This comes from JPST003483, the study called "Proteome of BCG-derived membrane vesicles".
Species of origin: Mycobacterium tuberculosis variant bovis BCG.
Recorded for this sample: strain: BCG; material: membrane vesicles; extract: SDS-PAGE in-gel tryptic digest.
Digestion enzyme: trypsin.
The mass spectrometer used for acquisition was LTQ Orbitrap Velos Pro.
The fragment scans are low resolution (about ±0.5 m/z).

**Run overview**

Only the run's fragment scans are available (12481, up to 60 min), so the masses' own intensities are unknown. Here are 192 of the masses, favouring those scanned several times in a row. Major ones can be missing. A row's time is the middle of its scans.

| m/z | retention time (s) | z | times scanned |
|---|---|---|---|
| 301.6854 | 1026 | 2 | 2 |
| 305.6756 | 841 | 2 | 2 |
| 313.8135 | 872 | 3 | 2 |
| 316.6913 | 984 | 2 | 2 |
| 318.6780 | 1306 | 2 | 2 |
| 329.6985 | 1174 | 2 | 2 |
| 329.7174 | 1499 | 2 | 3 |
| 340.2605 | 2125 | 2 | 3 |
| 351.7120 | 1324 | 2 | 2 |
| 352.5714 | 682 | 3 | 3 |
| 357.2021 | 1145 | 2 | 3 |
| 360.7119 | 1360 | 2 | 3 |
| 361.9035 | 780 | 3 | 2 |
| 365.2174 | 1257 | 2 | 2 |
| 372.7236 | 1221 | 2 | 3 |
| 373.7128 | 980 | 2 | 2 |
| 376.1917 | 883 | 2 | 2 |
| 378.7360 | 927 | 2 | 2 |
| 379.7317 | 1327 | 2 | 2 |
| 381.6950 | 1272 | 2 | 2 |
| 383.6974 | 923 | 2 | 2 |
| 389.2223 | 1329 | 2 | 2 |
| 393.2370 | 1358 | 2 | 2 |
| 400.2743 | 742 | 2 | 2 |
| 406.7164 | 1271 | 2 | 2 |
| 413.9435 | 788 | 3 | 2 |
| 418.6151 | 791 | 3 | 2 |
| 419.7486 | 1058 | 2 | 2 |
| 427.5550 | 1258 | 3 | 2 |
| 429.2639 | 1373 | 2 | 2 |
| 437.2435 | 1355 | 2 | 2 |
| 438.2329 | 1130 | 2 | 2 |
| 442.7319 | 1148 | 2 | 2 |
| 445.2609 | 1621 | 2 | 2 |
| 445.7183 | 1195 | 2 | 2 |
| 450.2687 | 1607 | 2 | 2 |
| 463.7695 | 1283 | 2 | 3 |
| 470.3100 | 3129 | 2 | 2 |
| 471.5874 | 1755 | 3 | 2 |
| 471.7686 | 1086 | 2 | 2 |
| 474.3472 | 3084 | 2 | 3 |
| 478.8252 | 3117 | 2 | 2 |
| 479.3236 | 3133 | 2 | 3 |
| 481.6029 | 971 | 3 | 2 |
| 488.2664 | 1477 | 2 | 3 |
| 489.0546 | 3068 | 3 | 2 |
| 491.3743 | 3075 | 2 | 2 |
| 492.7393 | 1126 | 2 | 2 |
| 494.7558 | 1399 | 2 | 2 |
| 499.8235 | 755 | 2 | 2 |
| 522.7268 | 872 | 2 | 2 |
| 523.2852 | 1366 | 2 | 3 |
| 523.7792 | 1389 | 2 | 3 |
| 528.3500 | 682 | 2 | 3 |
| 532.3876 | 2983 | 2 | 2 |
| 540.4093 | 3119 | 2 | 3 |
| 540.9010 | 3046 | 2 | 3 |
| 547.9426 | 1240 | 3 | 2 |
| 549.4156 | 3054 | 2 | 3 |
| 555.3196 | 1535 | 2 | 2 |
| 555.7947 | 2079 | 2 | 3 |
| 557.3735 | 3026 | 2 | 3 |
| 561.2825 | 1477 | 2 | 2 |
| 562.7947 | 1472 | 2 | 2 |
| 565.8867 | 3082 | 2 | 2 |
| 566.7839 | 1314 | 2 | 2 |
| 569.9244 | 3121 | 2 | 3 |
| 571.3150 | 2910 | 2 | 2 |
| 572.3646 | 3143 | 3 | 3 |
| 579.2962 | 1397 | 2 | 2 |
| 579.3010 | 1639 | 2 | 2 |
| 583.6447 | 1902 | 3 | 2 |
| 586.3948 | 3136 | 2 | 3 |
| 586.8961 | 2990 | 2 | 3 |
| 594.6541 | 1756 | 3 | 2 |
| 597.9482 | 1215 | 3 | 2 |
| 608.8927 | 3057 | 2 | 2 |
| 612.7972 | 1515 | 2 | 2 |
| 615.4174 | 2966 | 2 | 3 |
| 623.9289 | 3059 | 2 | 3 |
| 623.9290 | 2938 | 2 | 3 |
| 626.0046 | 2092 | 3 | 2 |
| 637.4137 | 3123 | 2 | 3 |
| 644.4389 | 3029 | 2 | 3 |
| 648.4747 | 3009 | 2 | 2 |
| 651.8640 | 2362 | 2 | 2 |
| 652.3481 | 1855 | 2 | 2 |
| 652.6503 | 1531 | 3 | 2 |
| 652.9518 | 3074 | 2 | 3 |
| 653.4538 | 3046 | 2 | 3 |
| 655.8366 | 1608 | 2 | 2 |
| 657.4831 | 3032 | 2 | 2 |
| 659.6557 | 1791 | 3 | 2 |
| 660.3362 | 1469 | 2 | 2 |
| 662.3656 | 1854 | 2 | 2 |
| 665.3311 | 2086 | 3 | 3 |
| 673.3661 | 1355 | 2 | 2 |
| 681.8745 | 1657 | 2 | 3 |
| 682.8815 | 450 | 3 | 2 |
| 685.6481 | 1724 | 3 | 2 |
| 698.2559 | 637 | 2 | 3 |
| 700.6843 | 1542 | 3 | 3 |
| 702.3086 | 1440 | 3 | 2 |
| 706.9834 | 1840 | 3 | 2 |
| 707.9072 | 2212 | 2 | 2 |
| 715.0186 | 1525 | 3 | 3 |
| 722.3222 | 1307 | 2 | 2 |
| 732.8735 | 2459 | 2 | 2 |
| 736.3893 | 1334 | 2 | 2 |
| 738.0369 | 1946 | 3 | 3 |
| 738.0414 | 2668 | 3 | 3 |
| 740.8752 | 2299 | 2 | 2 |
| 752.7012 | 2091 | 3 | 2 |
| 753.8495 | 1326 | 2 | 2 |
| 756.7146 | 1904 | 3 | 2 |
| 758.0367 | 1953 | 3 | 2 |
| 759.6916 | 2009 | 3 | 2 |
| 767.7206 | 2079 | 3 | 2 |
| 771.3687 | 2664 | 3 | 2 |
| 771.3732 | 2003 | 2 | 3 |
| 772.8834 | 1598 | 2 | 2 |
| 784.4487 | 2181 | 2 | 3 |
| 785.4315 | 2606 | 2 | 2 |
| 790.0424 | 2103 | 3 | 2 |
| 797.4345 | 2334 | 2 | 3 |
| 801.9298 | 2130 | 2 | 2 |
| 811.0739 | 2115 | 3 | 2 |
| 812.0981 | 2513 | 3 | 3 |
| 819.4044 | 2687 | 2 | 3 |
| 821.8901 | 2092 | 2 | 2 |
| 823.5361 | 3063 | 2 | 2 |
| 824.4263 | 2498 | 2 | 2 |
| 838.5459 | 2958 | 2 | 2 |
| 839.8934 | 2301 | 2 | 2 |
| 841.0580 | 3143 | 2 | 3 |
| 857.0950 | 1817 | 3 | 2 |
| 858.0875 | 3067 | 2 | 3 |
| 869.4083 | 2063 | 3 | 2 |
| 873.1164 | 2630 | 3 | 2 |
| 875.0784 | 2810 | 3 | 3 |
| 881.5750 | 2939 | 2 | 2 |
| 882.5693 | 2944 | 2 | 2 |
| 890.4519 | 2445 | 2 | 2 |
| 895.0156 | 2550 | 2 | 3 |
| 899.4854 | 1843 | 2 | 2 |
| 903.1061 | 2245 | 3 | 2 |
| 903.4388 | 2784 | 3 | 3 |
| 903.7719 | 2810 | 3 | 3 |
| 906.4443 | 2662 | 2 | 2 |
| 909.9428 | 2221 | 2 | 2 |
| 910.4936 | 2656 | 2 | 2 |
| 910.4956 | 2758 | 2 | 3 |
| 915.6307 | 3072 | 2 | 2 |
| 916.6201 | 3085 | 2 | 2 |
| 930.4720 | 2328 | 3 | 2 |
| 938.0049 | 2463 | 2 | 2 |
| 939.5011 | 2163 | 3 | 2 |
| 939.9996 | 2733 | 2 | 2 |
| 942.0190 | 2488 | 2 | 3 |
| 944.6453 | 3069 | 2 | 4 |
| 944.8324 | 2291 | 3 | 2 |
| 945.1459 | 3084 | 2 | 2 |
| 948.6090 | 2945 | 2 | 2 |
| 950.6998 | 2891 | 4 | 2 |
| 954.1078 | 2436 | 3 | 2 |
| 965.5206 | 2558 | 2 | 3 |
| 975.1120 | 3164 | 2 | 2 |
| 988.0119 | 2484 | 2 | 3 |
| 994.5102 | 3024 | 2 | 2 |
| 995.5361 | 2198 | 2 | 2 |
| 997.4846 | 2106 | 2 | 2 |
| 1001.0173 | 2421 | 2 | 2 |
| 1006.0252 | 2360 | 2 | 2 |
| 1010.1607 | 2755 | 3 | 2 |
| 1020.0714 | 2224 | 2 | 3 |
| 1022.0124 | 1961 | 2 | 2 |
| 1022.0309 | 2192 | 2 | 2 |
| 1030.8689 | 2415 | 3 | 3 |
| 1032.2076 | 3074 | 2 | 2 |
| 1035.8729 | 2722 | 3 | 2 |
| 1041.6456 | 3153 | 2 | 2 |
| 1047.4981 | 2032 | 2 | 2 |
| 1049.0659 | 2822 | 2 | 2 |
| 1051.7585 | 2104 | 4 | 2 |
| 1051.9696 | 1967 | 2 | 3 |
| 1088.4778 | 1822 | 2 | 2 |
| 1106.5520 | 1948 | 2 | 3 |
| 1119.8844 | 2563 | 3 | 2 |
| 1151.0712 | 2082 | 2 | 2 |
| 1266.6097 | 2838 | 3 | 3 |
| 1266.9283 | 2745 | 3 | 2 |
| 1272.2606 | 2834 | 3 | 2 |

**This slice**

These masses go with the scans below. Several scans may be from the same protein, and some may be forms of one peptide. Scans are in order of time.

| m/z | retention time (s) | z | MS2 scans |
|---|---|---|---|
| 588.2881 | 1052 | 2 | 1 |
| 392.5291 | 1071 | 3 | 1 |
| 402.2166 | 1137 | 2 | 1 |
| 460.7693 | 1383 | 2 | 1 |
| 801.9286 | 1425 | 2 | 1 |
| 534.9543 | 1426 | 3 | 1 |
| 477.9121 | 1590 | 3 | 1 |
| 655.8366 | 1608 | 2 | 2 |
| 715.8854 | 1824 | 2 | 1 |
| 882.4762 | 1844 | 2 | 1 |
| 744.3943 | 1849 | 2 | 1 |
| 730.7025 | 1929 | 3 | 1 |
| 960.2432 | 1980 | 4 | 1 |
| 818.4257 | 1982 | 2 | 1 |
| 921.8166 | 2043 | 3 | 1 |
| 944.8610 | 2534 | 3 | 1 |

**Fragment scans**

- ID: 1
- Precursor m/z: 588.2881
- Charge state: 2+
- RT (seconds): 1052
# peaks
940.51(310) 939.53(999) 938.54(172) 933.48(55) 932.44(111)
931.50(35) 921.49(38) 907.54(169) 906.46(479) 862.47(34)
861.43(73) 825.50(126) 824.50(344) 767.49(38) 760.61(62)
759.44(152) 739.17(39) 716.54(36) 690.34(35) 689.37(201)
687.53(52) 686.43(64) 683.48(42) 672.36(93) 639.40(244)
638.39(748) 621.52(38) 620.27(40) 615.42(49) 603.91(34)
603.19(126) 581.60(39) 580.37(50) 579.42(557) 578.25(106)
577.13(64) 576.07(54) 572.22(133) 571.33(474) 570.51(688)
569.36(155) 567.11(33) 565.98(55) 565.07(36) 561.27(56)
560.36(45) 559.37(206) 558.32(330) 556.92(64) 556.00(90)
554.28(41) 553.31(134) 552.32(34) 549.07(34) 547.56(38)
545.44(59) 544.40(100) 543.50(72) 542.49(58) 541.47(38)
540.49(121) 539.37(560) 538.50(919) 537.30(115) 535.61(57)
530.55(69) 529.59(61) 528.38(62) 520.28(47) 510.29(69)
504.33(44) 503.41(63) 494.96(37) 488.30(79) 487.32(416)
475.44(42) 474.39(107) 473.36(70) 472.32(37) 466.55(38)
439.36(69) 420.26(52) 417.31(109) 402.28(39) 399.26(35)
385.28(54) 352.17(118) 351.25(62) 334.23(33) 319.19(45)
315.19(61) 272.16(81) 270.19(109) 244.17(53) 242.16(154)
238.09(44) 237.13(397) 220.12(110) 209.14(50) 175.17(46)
Fragment annotation: 244.17 is y2 +PK; 315.19 is y3 +A; 638.39 is y6 +PPE; 767.49 is y7 +E; 824.50 is y8 +G; 939.53 is y9 +N[Deamidated]; 237.13 is b2 +VH; 352.17 is b3 +N[Deamidated]; 861.43 is b8; 932.44 is b9 +A; 921.49 is y9-H2O; 334.23 is b3-H2O; 520.28 is b5-H2O; 209.14 is a2; 579.42 is parent-H2O++; 639.40 is y6 M+1; 825.50 is y8 M+1; 862.47 is b8 M+1; 933.48 is b9 M+1; 940.51 is y9 M+1
Interpretation: VHN[Deamidated]GEPPEAPK
Reliability: 95%

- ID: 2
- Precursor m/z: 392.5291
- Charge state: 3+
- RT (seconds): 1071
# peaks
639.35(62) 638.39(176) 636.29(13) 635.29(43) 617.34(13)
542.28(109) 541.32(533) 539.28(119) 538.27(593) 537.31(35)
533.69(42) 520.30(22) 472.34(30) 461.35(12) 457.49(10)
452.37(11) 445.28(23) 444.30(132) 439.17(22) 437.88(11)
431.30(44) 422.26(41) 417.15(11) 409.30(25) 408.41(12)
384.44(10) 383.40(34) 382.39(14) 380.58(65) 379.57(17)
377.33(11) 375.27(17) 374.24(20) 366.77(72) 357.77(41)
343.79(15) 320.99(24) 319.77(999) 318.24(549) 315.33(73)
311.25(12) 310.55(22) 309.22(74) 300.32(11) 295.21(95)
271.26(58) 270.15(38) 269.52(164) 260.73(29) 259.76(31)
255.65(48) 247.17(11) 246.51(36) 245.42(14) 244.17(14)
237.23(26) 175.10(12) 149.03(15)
The same neutral mass as scan 1, at another charge and at about the same time. Recurring here: scan 1's b2, y3 and y6.
Fragment annotation: 315.33 is y3 +APK; 444.30 is y4 +E; 541.32 is y5 +P; 271.26 is y5++; 638.39 is y6 +P; 319.77 is y6++; 237.23 is b2 +VH; 409.30 is b4 +N[Deamidated]G; 538.27 is b5 +E; 269.52 is b5++; 635.29 is b6 +P; 318.24 is b6++; 366.77 is b7++ +P; 431.30 is b8++ +E; 445.28 is y4 M+1; 539.28 is b5 M+1; 542.28 is y5 M+1; 636.29 is b6 M+1; 639.35 is y6 M+1
Interpretation: VHN[Deamidated]GEPPEAPK
Reliability: 95%

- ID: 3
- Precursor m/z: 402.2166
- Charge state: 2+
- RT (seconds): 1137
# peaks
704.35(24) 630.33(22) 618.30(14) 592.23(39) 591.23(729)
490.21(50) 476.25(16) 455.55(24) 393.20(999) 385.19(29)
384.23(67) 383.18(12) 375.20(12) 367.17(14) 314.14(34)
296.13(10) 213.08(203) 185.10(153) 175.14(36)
Fragment annotation: 175.14 is y1 +R; 375.20 is y3 +AE; 490.21 is y4 +D; 591.23 is y5 +T; 704.35 is y6 +L; 213.08 is b2 +VL; 314.14 is b3 +T; 296.13 is b3-H2O; 185.10 is a2; 393.20 is parent-H2O++; 592.23 is y5 M+1
Interpretation: VLTDAER
Reliability: 99%

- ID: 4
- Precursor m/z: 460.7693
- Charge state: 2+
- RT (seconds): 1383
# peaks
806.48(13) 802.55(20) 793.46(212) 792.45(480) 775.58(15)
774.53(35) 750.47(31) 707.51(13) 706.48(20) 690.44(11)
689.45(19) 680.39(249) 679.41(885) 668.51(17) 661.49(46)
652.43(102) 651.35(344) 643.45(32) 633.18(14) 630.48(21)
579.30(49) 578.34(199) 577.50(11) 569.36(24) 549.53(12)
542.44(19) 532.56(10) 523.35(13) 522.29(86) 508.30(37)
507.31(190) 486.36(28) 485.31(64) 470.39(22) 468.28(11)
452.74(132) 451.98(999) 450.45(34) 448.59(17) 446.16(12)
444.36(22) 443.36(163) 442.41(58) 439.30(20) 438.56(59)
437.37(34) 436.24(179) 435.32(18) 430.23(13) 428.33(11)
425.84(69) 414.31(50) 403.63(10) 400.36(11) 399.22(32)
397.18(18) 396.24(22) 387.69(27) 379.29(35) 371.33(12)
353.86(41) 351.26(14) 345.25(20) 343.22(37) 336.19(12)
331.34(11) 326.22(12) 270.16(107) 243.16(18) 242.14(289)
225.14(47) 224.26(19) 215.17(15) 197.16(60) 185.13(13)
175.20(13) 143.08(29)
Fragment annotation: 379.29 is y3 +FGR; 436.24 is y4 +G; 507.31 is y5 +A; 578.34 is y6 +A; 679.41 is y7 +T; 792.45 is y8 +L; 242.14 is b2 +KL; 343.22 is b3 +T; 414.31 is b4 +A; 485.31 is b5 +A; 774.53 is y8-H2O; 225.14 is b2-NH3; 396.24 is b4-H2O; 451.98 is parent-H2O++; 437.37 is y4 M+1; 486.36 is b5 M+1; 508.30 is y5 M+1; 579.30 is y6 M+1; 680.39 is y7 M+1; 775.58 is y8-H2O M+1; 793.46 is y8 M+1
Interpretation: KLTAAGFGR
Reliability: 99%

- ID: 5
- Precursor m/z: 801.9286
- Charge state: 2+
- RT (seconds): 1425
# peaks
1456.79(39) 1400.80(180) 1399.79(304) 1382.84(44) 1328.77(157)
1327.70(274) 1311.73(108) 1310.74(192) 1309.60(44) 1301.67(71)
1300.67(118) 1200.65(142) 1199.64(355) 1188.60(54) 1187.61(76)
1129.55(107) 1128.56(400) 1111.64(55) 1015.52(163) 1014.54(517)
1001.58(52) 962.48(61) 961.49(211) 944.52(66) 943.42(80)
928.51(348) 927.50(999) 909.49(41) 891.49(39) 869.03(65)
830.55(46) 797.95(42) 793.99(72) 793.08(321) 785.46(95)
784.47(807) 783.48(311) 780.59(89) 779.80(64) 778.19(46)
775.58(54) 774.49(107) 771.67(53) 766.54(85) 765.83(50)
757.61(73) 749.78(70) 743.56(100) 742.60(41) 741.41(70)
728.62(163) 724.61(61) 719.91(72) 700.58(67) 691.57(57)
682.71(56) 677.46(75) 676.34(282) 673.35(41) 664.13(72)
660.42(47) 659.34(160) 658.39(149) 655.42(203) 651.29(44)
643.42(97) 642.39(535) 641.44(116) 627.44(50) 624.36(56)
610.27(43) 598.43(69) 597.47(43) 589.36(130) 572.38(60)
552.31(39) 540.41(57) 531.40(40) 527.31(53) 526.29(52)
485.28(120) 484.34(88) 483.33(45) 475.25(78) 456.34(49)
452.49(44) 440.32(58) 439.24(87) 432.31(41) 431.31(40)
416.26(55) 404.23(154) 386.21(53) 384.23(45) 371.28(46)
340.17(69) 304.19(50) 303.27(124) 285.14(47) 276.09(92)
Fragment annotation: 303.27 is y3 +VGK; 416.26 is y4 +L; 642.39 is y6 +PE; 743.56 is y7 +T; 830.55 is y8 +S; 927.50 is y9 +P; 1014.54 is y10 +S; 1128.56 is y11 +N; 1199.64 is y12 +A; 1327.70 is y13 +Q; 728.62 is y14++ +K; 276.09 is b2 +FK; 404.23 is b3 +Q; 475.25 is b4 +A; 589.36 is b5 +N; 676.34 is b6 +S; 961.49 is b9 +PST; 1187.61 is b11 +PE; 1300.67 is b12 +L; 1399.79 is b13 +V; 1456.79 is b14 +G; 285.14 is y3-H2O; 527.31 is y5-H2O; 624.36 is y6-H2O; 909.49 is y9-H2O; 1111.64 is y11-NH3; 1309.60 is y13-H2O; 1310.74 is y13-NH3; 655.42 is y13-H2O++; 386.21 is b3-H2O; 572.38 is b5-NH3; 658.39 is b6-H2O; 659.34 is b6-NH3; 943.42 is b9-H2O; 793.08 is parent-H2O++; 643.42 is y6 M+1; 660.42 is b6-NH3 M+1; 677.46 is b6 M+1; 928.51 is y9 M+1; 962.48 is b9 M+1; 1015.52 is y10 M+1; 1129.55 is y11 M+1; 1188.60 is b11 M+1; 1200.65 is y12 M+1; 1301.67 is b12 M+1; 1311.73 is y13-NH3 M+1; 1328.77 is y13 M+1; 1400.80 is b13 M+1
Interpretation: FKQANSPSTPELVGK
Reliability: 99%

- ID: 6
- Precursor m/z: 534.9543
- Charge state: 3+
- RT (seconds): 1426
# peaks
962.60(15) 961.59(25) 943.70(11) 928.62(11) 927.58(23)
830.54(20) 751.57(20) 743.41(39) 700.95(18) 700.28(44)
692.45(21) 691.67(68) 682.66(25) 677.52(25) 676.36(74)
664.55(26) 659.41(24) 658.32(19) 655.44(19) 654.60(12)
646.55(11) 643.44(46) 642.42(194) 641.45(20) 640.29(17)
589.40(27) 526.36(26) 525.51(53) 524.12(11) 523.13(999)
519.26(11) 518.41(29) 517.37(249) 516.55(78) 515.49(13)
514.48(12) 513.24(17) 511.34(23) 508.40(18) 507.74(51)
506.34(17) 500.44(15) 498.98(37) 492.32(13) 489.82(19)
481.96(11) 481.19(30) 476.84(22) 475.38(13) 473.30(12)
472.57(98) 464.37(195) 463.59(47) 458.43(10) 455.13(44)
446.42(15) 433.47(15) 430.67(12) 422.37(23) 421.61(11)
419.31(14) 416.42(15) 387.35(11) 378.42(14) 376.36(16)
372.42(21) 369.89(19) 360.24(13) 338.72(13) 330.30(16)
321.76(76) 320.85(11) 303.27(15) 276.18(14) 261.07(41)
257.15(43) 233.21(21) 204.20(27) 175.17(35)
Same neutral mass as scan 5, in a different charge state and at about the same time. Recurring here: scan 5's b5, b6, b9, y6, y7 and y9.
Fragment annotation: 204.20 is y2 +GK; 642.42 is y6; 321.76 is y6++; 743.41 is y7 +T; 372.42 is y7++; 927.58 is y9 +PS; 464.37 is y9++; 507.74 is y10++ +S; 664.55 is y13++ +QAN; 589.40 is b5; 676.36 is b6 +S; 961.59 is b9 +PST; 481.19 is b9++; 659.41 is b6-NH3; 472.57 is b9-H2O++ or b9-NH3++; 643.44 is y6 M+1; 677.52 is b6 M+1; 928.62 is y9 M+1; 962.60 is b9 M+1
Interpretation: FKQANSPSTPELVGK
Reliability: 99%

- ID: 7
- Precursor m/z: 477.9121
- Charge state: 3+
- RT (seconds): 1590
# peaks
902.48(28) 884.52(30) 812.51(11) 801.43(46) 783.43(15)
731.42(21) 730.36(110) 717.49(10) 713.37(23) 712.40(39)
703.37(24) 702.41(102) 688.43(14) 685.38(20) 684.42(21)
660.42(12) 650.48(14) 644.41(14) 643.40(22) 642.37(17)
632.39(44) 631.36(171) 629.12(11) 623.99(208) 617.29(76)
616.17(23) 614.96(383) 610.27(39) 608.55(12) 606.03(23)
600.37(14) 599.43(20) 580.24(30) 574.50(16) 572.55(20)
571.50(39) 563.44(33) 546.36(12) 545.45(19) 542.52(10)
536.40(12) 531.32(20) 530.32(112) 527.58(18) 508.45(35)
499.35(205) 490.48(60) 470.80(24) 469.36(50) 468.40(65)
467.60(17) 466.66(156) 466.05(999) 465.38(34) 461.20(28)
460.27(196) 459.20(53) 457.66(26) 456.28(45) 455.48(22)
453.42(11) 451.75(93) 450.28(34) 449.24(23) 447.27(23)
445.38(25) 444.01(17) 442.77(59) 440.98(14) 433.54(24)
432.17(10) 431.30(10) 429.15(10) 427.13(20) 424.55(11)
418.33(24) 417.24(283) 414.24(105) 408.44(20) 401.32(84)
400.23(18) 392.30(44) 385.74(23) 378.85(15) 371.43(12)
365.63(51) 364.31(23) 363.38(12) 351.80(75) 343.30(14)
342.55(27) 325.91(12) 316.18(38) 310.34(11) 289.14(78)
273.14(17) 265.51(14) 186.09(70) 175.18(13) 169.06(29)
Fragment annotation: 289.14 is y2 +NR; 417.24 is y3 +Q; 530.32 is y4 +L; 631.36 is y5 +T; 702.41 is y6 +A; 623.99 is y12++; 186.09 is b2 +GQ; 617.29 is b7; 730.36 is b8 +I; 801.43 is b9 +A; 401.32 is b9++; 902.48 is b10 +T; 451.75 is b10++; 684.42 is y6-H2O; 614.96 is y12-H2O++; 169.06 is b2-NH3; 414.24 is b5-NH3; 499.35 is b11-H2O++; 418.33 is y3 M+1; 531.32 is y4 M+1; 632.39 is y5 M+1; 703.37 is y6 M+1; 731.42 is b8 M+1
Interpretation: GQSSADAIATLQNR
Reliability: 99%

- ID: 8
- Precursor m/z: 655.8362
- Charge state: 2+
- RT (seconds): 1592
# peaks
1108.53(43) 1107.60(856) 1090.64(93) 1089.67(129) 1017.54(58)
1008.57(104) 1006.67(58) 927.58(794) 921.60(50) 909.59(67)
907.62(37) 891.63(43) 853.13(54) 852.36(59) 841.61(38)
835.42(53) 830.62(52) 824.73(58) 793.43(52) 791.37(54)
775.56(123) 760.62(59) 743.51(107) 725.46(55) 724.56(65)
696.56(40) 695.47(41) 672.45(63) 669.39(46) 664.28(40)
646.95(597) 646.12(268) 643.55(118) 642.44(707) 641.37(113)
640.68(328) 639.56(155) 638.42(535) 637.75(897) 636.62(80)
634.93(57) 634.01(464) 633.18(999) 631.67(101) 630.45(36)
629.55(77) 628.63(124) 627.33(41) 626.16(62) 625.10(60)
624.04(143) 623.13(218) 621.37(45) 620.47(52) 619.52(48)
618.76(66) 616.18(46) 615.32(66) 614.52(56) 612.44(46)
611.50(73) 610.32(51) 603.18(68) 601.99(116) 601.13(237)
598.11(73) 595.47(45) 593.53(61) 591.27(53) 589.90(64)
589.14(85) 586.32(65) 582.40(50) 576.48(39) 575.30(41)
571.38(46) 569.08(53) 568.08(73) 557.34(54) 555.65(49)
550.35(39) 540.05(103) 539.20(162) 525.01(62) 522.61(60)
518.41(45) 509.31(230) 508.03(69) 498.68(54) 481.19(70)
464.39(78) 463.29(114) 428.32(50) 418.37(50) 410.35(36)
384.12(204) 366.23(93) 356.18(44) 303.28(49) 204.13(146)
Against scan 6, this peptide measures about 292.18 Da lighter. Shared peaks include scan 6's y2, y6, y7 and y9. Moved by the same mass: that scan's b6 to 384.12 (b4 here), b9 to 669.39 (b7 here).
Fragment annotation: 204.13 is y2 +GK; 303.28 is y3 +V; 642.44 is y6 +PEL; 743.51 is y7 +T; 927.58 is y9 +PS; 384.12 is b4; 481.19 is b5 +P; 669.39 is b7 +ST; 1008.57 is b10 +PEL; 1107.60 is b11 +V; 909.59 is y9-H2O; 366.23 is b4-H2O; 463.29 is b5-H2O; 550.35 is b6-H2O; 356.18 is a4; 641.37 is a7; 646.95 is parent-H2O++; 643.55 is y6 M+1; 1108.53 is b11 M+1
Interpretation: [Gln->pyro-Glu]-QANSPSTPELVGK
Reliability: 99%

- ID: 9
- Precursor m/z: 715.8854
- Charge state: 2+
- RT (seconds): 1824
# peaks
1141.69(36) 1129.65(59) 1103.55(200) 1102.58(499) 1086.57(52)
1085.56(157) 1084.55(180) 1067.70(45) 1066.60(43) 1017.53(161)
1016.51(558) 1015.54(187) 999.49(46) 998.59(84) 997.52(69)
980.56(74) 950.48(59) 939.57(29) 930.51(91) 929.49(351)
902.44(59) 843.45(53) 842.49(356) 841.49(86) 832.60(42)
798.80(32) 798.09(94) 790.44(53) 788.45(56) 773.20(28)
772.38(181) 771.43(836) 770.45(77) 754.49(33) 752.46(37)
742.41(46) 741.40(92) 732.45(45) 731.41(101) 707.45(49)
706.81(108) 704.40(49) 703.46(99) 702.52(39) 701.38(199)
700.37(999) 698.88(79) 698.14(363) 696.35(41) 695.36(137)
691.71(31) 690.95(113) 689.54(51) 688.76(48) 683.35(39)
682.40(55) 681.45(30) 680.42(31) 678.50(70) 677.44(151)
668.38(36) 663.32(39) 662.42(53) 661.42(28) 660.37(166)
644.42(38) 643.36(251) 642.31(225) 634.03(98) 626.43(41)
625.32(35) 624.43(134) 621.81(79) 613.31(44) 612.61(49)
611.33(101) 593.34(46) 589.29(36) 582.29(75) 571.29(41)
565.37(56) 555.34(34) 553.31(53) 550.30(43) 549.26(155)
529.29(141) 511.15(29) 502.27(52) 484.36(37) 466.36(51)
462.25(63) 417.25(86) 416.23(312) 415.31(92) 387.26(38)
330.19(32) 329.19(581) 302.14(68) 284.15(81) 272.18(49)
Fragment annotation: 272.18 is y2 +PR; 329.19 is y3 +G; 416.23 is y4 +S; 529.29 is y5 +L; 643.36 is y6 +N; 700.37 is y7 +G; 771.43 is y8 +A; 842.49 is y9 +A; 929.49 is y10 +S; 1016.51 is y11 +S; 1129.65 is y12 +L; 302.14 is b3 +TSL; 415.31 is b4 +L; 502.27 is b5 +S; 589.29 is b6 +S; 660.37 is b7 +A; 731.41 is b8 +A; 788.45 is b9 +G; 902.44 is b10 +N; 1015.54 is b11 +L; 1102.58 is b12 +S; 682.40 is y7-H2O; 284.15 is b3-H2O; 484.36 is b5-H2O; 571.29 is b6-H2O; 642.31 is b7-H2O; 770.45 is b9-H2O; 997.52 is b11-H2O; 1084.55 is b12-H2O; 1141.69 is b13-H2O; 387.26 is a4; 998.59 is b11-NH3 or y11-H2O; 706.81 is parent-H2O++; 417.25 is y4 M+1; 644.42 is y6 M+1; 661.42 is b7 M+1; 701.38 is y7 M+1; 732.45 is b8 M+1; 772.38 is y8 M+1; 843.45 is y9 M+1; 930.51 is y10 M+1; 1017.53 is y11 M+1; 1103.55 is b12 M+1
Interpretation: TSLLSSAAGNLSGPR
Reliability: 99%

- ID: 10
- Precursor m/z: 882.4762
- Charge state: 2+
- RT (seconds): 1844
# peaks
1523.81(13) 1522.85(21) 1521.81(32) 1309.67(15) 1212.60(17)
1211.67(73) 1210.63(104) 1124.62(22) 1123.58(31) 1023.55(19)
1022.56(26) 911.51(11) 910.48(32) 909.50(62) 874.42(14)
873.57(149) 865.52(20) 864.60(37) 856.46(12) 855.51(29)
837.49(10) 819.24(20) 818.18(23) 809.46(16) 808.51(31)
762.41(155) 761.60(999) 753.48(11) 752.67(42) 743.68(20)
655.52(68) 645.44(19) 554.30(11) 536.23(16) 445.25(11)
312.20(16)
Fragment annotation: 645.44 is y6; 808.51 is y7 +Y; 909.50 is y8 +T; 1022.56 is y9 +L; 1123.58 is y10 +T; 1210.63 is y11 +S; 655.52 is y12++ +V; 1521.81 is y14 +PD; 761.60 is y14++; 818.18 is y15++ +I; 554.30 is b5; 855.51 is b8 +STL; 536.23 is b5-H2O; 312.20 is a3; 873.57 is parent-H2O++; 809.46 is y7 M+1; 856.46 is b8 M+1; 910.48 is y8 M+1; 1023.55 is y9 M+1; 1124.62 is y10 M+1; 1211.67 is y11 M+1; 1522.85 is y14 M+1
Interpretation: EIPDVSTLTYAEAVKK
Reliability: 99%

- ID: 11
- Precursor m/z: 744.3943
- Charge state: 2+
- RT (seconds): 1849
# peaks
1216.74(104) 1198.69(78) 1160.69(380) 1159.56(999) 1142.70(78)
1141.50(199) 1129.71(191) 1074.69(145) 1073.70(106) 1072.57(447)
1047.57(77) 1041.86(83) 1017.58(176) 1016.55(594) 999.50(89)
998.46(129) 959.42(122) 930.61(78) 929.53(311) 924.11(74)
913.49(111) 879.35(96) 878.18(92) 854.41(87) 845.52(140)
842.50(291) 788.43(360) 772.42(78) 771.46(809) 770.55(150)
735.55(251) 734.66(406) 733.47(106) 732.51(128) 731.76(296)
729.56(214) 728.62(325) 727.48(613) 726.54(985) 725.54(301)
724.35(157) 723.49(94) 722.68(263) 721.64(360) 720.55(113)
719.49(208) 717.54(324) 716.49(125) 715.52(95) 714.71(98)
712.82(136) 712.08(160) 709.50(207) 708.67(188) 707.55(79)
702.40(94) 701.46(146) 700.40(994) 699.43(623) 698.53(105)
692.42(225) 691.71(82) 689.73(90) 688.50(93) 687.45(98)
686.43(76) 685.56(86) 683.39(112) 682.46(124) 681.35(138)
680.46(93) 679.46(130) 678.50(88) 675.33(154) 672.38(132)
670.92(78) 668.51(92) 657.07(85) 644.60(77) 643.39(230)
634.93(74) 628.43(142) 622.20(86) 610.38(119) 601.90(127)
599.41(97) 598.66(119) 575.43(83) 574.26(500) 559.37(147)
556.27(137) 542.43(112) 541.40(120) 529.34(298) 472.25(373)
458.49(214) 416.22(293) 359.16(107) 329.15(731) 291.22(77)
Relative to scan 9, this peptide measures about 57.02 Da heavier. Shared peaks include that scan's y5, y6, y7, y8, y9, y10, y11 and y12. Shifted by that mass: scan 9's b3 to 359.16, b4 to 472.25, b5 to 559.37, b7 to 717.54, b8 to 788.43.
Fragment annotation: 329.15 is y3 +GPR; 416.22 is y4 +S; 529.34 is y5 +L; 643.39 is y6 +N; 700.40 is y7 +G; 771.46 is y8 +A; 842.50 is y9 +A; 929.53 is y10 +S; 1016.55 is y11 +S; 1129.71 is y12 +L; 359.16 is b3 +[Carbamidomethyl]-TSL; 472.25 is b4 +L; 559.37 is b5 +S; 717.54 is b7 +SA; 788.43 is b8 +A; 845.52 is b9 +G; 959.42 is b10 +N; 1072.57 is b11 +L; 1159.56 is b12 +S; 1216.74 is b13 +G; 541.40 is b5-H2O; 628.43 is b6-H2O; 699.43 is b7-H2O; 1198.69 is b13-H2O; 701.46 is y7 M+1; 772.42 is y8 M+1; 930.61 is y10 M+1; 1017.58 is y11 M+1; 1073.70 is b11 M+1; 1160.69 is b12 M+1
Interpretation: [Carbamidomethyl]-TSLLSSAAGNLSGPR
Reliability: 75%

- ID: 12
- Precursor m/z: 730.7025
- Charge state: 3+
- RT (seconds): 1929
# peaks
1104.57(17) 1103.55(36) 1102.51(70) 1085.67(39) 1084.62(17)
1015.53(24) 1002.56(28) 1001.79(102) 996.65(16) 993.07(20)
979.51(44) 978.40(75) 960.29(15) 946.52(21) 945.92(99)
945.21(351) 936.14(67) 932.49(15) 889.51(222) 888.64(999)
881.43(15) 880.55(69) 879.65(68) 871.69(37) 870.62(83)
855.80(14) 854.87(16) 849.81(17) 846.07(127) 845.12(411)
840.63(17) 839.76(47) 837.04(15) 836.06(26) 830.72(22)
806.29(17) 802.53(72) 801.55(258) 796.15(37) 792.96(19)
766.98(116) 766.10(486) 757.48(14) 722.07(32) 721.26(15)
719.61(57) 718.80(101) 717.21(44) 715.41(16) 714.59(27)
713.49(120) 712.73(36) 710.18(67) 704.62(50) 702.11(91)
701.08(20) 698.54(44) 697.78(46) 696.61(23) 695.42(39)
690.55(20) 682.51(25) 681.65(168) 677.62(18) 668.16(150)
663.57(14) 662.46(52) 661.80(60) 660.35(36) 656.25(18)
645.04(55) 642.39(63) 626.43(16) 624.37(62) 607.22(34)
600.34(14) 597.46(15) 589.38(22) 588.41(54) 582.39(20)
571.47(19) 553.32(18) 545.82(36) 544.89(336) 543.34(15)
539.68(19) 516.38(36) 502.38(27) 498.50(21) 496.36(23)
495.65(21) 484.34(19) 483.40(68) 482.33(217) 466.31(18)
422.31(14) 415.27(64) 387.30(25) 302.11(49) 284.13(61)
Relative to scan 9, this peptide measures about 759.33 Da heavier. The peaks in common include that scan's b3, b4, b5, b7, b11 and b12.
Fragment annotation: 482.33 is y4; 544.89 is y9++; 588.41 is y10++ +S; 645.04 is y11++ +L; 702.11 is y12++ +N; 766.10 is y14++ +AG; 801.55 is y15++ +A; 845.12 is y16++ +S; 888.64 is y17++ +S; 945.21 is y18++ +L; 1001.79 is y19++ +L; 668.16 is y19+++; 302.11 is b3 +TSL; 415.27 is b4 +L; 502.38 is b5 +S; 660.35 is b7 +SA; 1015.53 is b11; 1102.51 is b12 +S; 681.65 is y13-H3PO4++; 284.13 is b3-H2O; 642.39 is b7-H2O; 713.49 is b8-H2O; 483.40 is y4 M+1; 714.59 is b8-H2O M+1; 1103.55 is b12 M+1
Interpretation: TSLLSSAAGNLSGPRT[Phospho]DPLPR
Reliability: 90%

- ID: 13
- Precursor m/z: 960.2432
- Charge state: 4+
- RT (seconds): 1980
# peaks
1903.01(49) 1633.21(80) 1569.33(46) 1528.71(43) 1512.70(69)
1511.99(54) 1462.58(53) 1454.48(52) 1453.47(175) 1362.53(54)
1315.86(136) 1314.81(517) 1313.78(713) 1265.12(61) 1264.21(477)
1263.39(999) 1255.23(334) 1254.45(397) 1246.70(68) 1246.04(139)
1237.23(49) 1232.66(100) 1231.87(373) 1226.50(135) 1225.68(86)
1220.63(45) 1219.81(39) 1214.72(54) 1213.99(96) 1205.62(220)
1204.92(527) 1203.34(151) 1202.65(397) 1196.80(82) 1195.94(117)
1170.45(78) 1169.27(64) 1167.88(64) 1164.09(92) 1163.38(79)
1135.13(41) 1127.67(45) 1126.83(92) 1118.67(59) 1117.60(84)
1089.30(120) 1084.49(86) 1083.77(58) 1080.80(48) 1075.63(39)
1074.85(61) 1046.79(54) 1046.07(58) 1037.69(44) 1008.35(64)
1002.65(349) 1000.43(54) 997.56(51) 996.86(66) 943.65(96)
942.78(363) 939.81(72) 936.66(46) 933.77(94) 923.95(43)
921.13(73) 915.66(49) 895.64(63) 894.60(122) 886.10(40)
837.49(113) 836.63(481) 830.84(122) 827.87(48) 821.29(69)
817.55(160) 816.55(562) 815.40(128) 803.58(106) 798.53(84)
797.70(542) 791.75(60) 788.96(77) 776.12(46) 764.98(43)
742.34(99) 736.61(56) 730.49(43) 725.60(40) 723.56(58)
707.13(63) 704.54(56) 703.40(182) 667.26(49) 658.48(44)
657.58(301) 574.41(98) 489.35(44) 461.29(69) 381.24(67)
Fragment annotation: 461.29 is y4; 574.41 is y5 +L; 703.40 is y6 +E; 816.55 is y7 +I; 915.66 is y8 +V; 1002.65 is y9 +S; 1117.60 is y10 +D; 1313.78 is y12 +PV; 657.58 is y12++; 836.63 is y16++; 1205.62 is y24++; 1528.71 is b15; 764.98 is b15++; 815.40 is b16++ +T; 894.60 is b18++ +GT; 1084.49 is b22++; 1163.38 is b24++ +GT; 1213.99 is b25++ +T; 1263.39 is b26++ +V; 1633.21 is b33++; 1225.68 is b12-H2O; 1226.50 is b12-NH3; 942.78 is b19-H2O++; 1254.45 is b26-H2O++; 1453.47 is b30-H2O++; 704.54 is y6 M+1; 817.55 is y7 M+1; 1118.67 is y10 M+1; 1314.81 is y12 M+1
Interpretation: FSQASVDSPRPAGEVTGTNPPAGTTVPVDSVIELQVSK
Reliability: 90%

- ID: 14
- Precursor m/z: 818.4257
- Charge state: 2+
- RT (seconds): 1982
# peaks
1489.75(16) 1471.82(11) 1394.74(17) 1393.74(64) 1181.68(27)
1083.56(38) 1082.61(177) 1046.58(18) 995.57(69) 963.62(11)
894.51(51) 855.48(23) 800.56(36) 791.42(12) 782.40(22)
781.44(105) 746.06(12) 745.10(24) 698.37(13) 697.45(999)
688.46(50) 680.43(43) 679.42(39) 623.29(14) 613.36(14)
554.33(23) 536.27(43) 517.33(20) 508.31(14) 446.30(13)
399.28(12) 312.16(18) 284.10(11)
Compared with scan 10, this peptide measures about 128.10 Da lighter. The peaks in common include that scan's b5 and b8. Moved by the same mass: that scan's y6 to 517.33 (y5 here), y7 to 680.43 (y6 here), y8 to 781.44 (y7 here), y9 to 894.51 (y8 here), y10 to 995.57 (y9 here).
Fragment annotation: 446.30 is y4; 517.33 is y5 +A; 680.43 is y6 +Y; 781.44 is y7 +T; 894.51 is y8 +L; 995.57 is y9 +T; 1082.61 is y10 +S; 1181.68 is y11 +V; 1393.74 is y13 +PD; 697.45 is y13++; 554.33 is b5; 855.48 is b8 +STL; 688.46 is y13-H2O++; 745.10 is y14-H2O++; 536.27 is b5-H2O; 623.29 is b6-H2O; 782.40 is y7 M+1; 1083.56 is y10 M+1; 1394.74 is y13 M+1
Interpretation: EIPDVSTLTYAEAVK
Reliability: 99%

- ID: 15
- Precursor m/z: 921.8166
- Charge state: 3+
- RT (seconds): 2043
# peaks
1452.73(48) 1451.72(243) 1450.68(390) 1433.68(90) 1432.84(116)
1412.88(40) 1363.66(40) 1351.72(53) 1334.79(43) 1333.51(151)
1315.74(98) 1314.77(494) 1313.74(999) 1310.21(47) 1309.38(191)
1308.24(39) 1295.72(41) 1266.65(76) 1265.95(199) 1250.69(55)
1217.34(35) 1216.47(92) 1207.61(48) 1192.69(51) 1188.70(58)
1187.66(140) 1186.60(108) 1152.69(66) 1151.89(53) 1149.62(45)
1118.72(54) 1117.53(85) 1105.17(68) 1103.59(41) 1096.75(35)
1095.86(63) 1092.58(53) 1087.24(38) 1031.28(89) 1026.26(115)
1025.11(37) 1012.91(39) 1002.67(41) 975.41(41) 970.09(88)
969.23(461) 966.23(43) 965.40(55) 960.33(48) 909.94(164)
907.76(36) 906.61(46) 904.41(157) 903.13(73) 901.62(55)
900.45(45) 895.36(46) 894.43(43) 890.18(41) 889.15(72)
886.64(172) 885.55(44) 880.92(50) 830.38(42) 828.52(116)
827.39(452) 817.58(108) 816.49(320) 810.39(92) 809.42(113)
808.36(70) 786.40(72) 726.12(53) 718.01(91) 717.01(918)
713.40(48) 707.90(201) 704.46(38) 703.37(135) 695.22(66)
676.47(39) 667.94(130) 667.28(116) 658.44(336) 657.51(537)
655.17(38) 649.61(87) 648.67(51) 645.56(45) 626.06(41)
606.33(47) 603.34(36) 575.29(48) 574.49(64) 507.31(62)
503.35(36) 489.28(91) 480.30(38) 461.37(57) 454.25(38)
Compared with scan 13, this peptide measures about 1074.52 Da lighter. The peaks in common include scan 13's y4, y5, y6, y7, y9, y10, y12 and y12++. Moved by the same mass: scan 13's b15 to 454.25 (b5 here).
Fragment annotation: 461.37 is y4; 574.49 is y5 +L; 703.37 is y6 +E; 816.49 is y7 +I; 1002.67 is y9 +SV; 1117.53 is y10 +D; 1313.74 is y12 +PV; 657.51 is y12++; 1412.88 is y13 +V; 969.23 is y19++; 1026.26 is y20++ +N; 1105.17 is y22++ +GT; 454.25 is b5; 713.40 is b8 +TGT; 827.39 is b9 +N; 1092.58 is b12 +PPA; 1149.62 is b13 +G; 1250.69 is b14 +T; 1351.72 is b15 +T; 1450.68 is b16 +V; 1031.28 is b22++; 1216.47 is b25++ +ELQ; 1265.95 is b26++ +V; 1309.38 is b27++ +S; 1295.72 is y12-H2O; 809.42 is b9-H2O; 667.28 is b15-H2O++; 717.01 is b16-H2O++; 704.46 is y6 M+1; 817.58 is y7 M+1; 828.52 is b9 M+1; 1118.72 is y10 M+1; 1314.77 is y12 M+1; 1451.72 is b16 M+1
Interpretation: PAGEVTGTNPPAGTTVPVDSVIELQVSK
Reliability: 99%

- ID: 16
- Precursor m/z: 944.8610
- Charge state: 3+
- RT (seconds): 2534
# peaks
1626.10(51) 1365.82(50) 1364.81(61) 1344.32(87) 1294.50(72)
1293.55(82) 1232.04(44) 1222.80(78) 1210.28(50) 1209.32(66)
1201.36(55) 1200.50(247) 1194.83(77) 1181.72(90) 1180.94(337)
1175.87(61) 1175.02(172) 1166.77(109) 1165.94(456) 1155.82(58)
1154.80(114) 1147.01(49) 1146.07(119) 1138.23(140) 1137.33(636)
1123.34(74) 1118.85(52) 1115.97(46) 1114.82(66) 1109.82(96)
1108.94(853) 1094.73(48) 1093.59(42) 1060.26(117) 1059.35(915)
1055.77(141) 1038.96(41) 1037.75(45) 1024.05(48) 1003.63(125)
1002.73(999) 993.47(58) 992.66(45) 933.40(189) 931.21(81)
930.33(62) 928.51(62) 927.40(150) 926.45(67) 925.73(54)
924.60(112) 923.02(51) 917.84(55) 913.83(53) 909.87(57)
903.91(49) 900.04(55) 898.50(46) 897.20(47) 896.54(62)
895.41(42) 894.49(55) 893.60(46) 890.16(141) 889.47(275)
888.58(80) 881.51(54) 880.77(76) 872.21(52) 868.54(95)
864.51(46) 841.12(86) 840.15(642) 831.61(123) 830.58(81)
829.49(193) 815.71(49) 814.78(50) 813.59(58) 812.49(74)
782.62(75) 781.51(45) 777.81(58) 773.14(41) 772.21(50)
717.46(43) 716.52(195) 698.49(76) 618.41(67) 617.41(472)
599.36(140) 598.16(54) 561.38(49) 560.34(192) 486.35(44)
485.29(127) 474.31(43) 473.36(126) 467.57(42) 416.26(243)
Fragment annotation: 416.26 is y4; 473.36 is y5 +G; 560.34 is y6 +S; 617.41 is y7 +G; 716.52 is y8 +V; 829.49 is y9 +I; 1055.77 is y11 +II; 1154.80 is y12 +V; 1175.02 is y24++; 485.29 is b5; 864.51 is b9; 992.66 is b10 +Q; 1093.59 is b11 +T; 1364.81 is b14 +SAI; 840.15 is b17++ +TNV; 889.47 is b18++ +V; 1002.73 is b20++ +II; 1059.35 is b21++ +I; 1108.94 is b22++ +V; 1137.33 is b23++ +G; 1180.94 is b24++ +S; 1209.32 is b25++ +G; 1293.55 is b27++ +PA; 599.36 is y7-H2O; 698.49 is y8-H2O; 812.49 is y9-NH3; 924.60 is y10-H2O; 1037.75 is y11-H2O; 1165.94 is y24-H2O++; 1200.50 is b25-H2O++; 474.31 is y5 M+1; 486.35 is b5 M+1; 561.38 is y6 M+1; 618.41 is y7 M+1; 717.46 is y8 M+1; 830.58 is y9 M+1; 925.73 is y10-H2O M+1; 1155.82 is y12 M+1; 1365.82 is b14 M+1
Interpretation: VIGTNPPANQTSAITNVVIIIVGSGPATK
Reliability: 99%

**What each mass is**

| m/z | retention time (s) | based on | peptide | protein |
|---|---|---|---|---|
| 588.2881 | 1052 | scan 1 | VHN[Deamidated]GEPPEAPK | pknB |
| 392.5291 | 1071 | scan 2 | VHN[Deamidated]GEPPEAPK | pknB |
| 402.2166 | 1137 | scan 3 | VLTDAER | pknB |
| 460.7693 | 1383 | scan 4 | KLTAAGFGR | pknB |
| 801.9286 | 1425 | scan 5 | FKQANSPSTPELVGK | pknB |
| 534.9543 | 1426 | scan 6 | FKQANSPSTPELVGK | pknB |
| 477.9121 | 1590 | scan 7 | GQSSADAIATLQNR | pknB |
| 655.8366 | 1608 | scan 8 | [Gln->pyro-Glu]-QANSPSTPELVGK | pknB |
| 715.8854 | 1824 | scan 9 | TSLLSSAAGNLSGPR | pknB |
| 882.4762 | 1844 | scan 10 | EIPDVSTLTYAEAVKK | pknB |
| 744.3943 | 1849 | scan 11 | [Carbamidomethyl]-TSLLSSAAGNLSGPR (uncertain) | pknB, if the peptide is right |
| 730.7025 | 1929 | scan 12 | TSLLSSAAGNLSGPRT[Phospho]DPLPR | pknB |
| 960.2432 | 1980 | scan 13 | FSQASVDSPRPAGEVTGTNPPAGTTVPVDSVIELQVSK | pknB |
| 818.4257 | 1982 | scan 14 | EIPDVSTLTYAEAVK | pknB |
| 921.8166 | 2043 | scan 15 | PAGEVTGTNPPAGTTVPVDSVIELQVSK | pknB |
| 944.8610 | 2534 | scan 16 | VIGTNPPANQTSAITNVVIIIVGSGPATK | pknB |

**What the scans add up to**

- Scans 1, 2, 3, 4, 5, 6, 7, 8, 9, 10, 12, 13, 14, 15 and 16: 13 peptides of Serine/threonine-protein kinase PknB (pknB, P9WI81). These scans cover residues 276-314, 367-380, 428-495 and 520-557 of its 626 residues. Scan 11 may belong here too.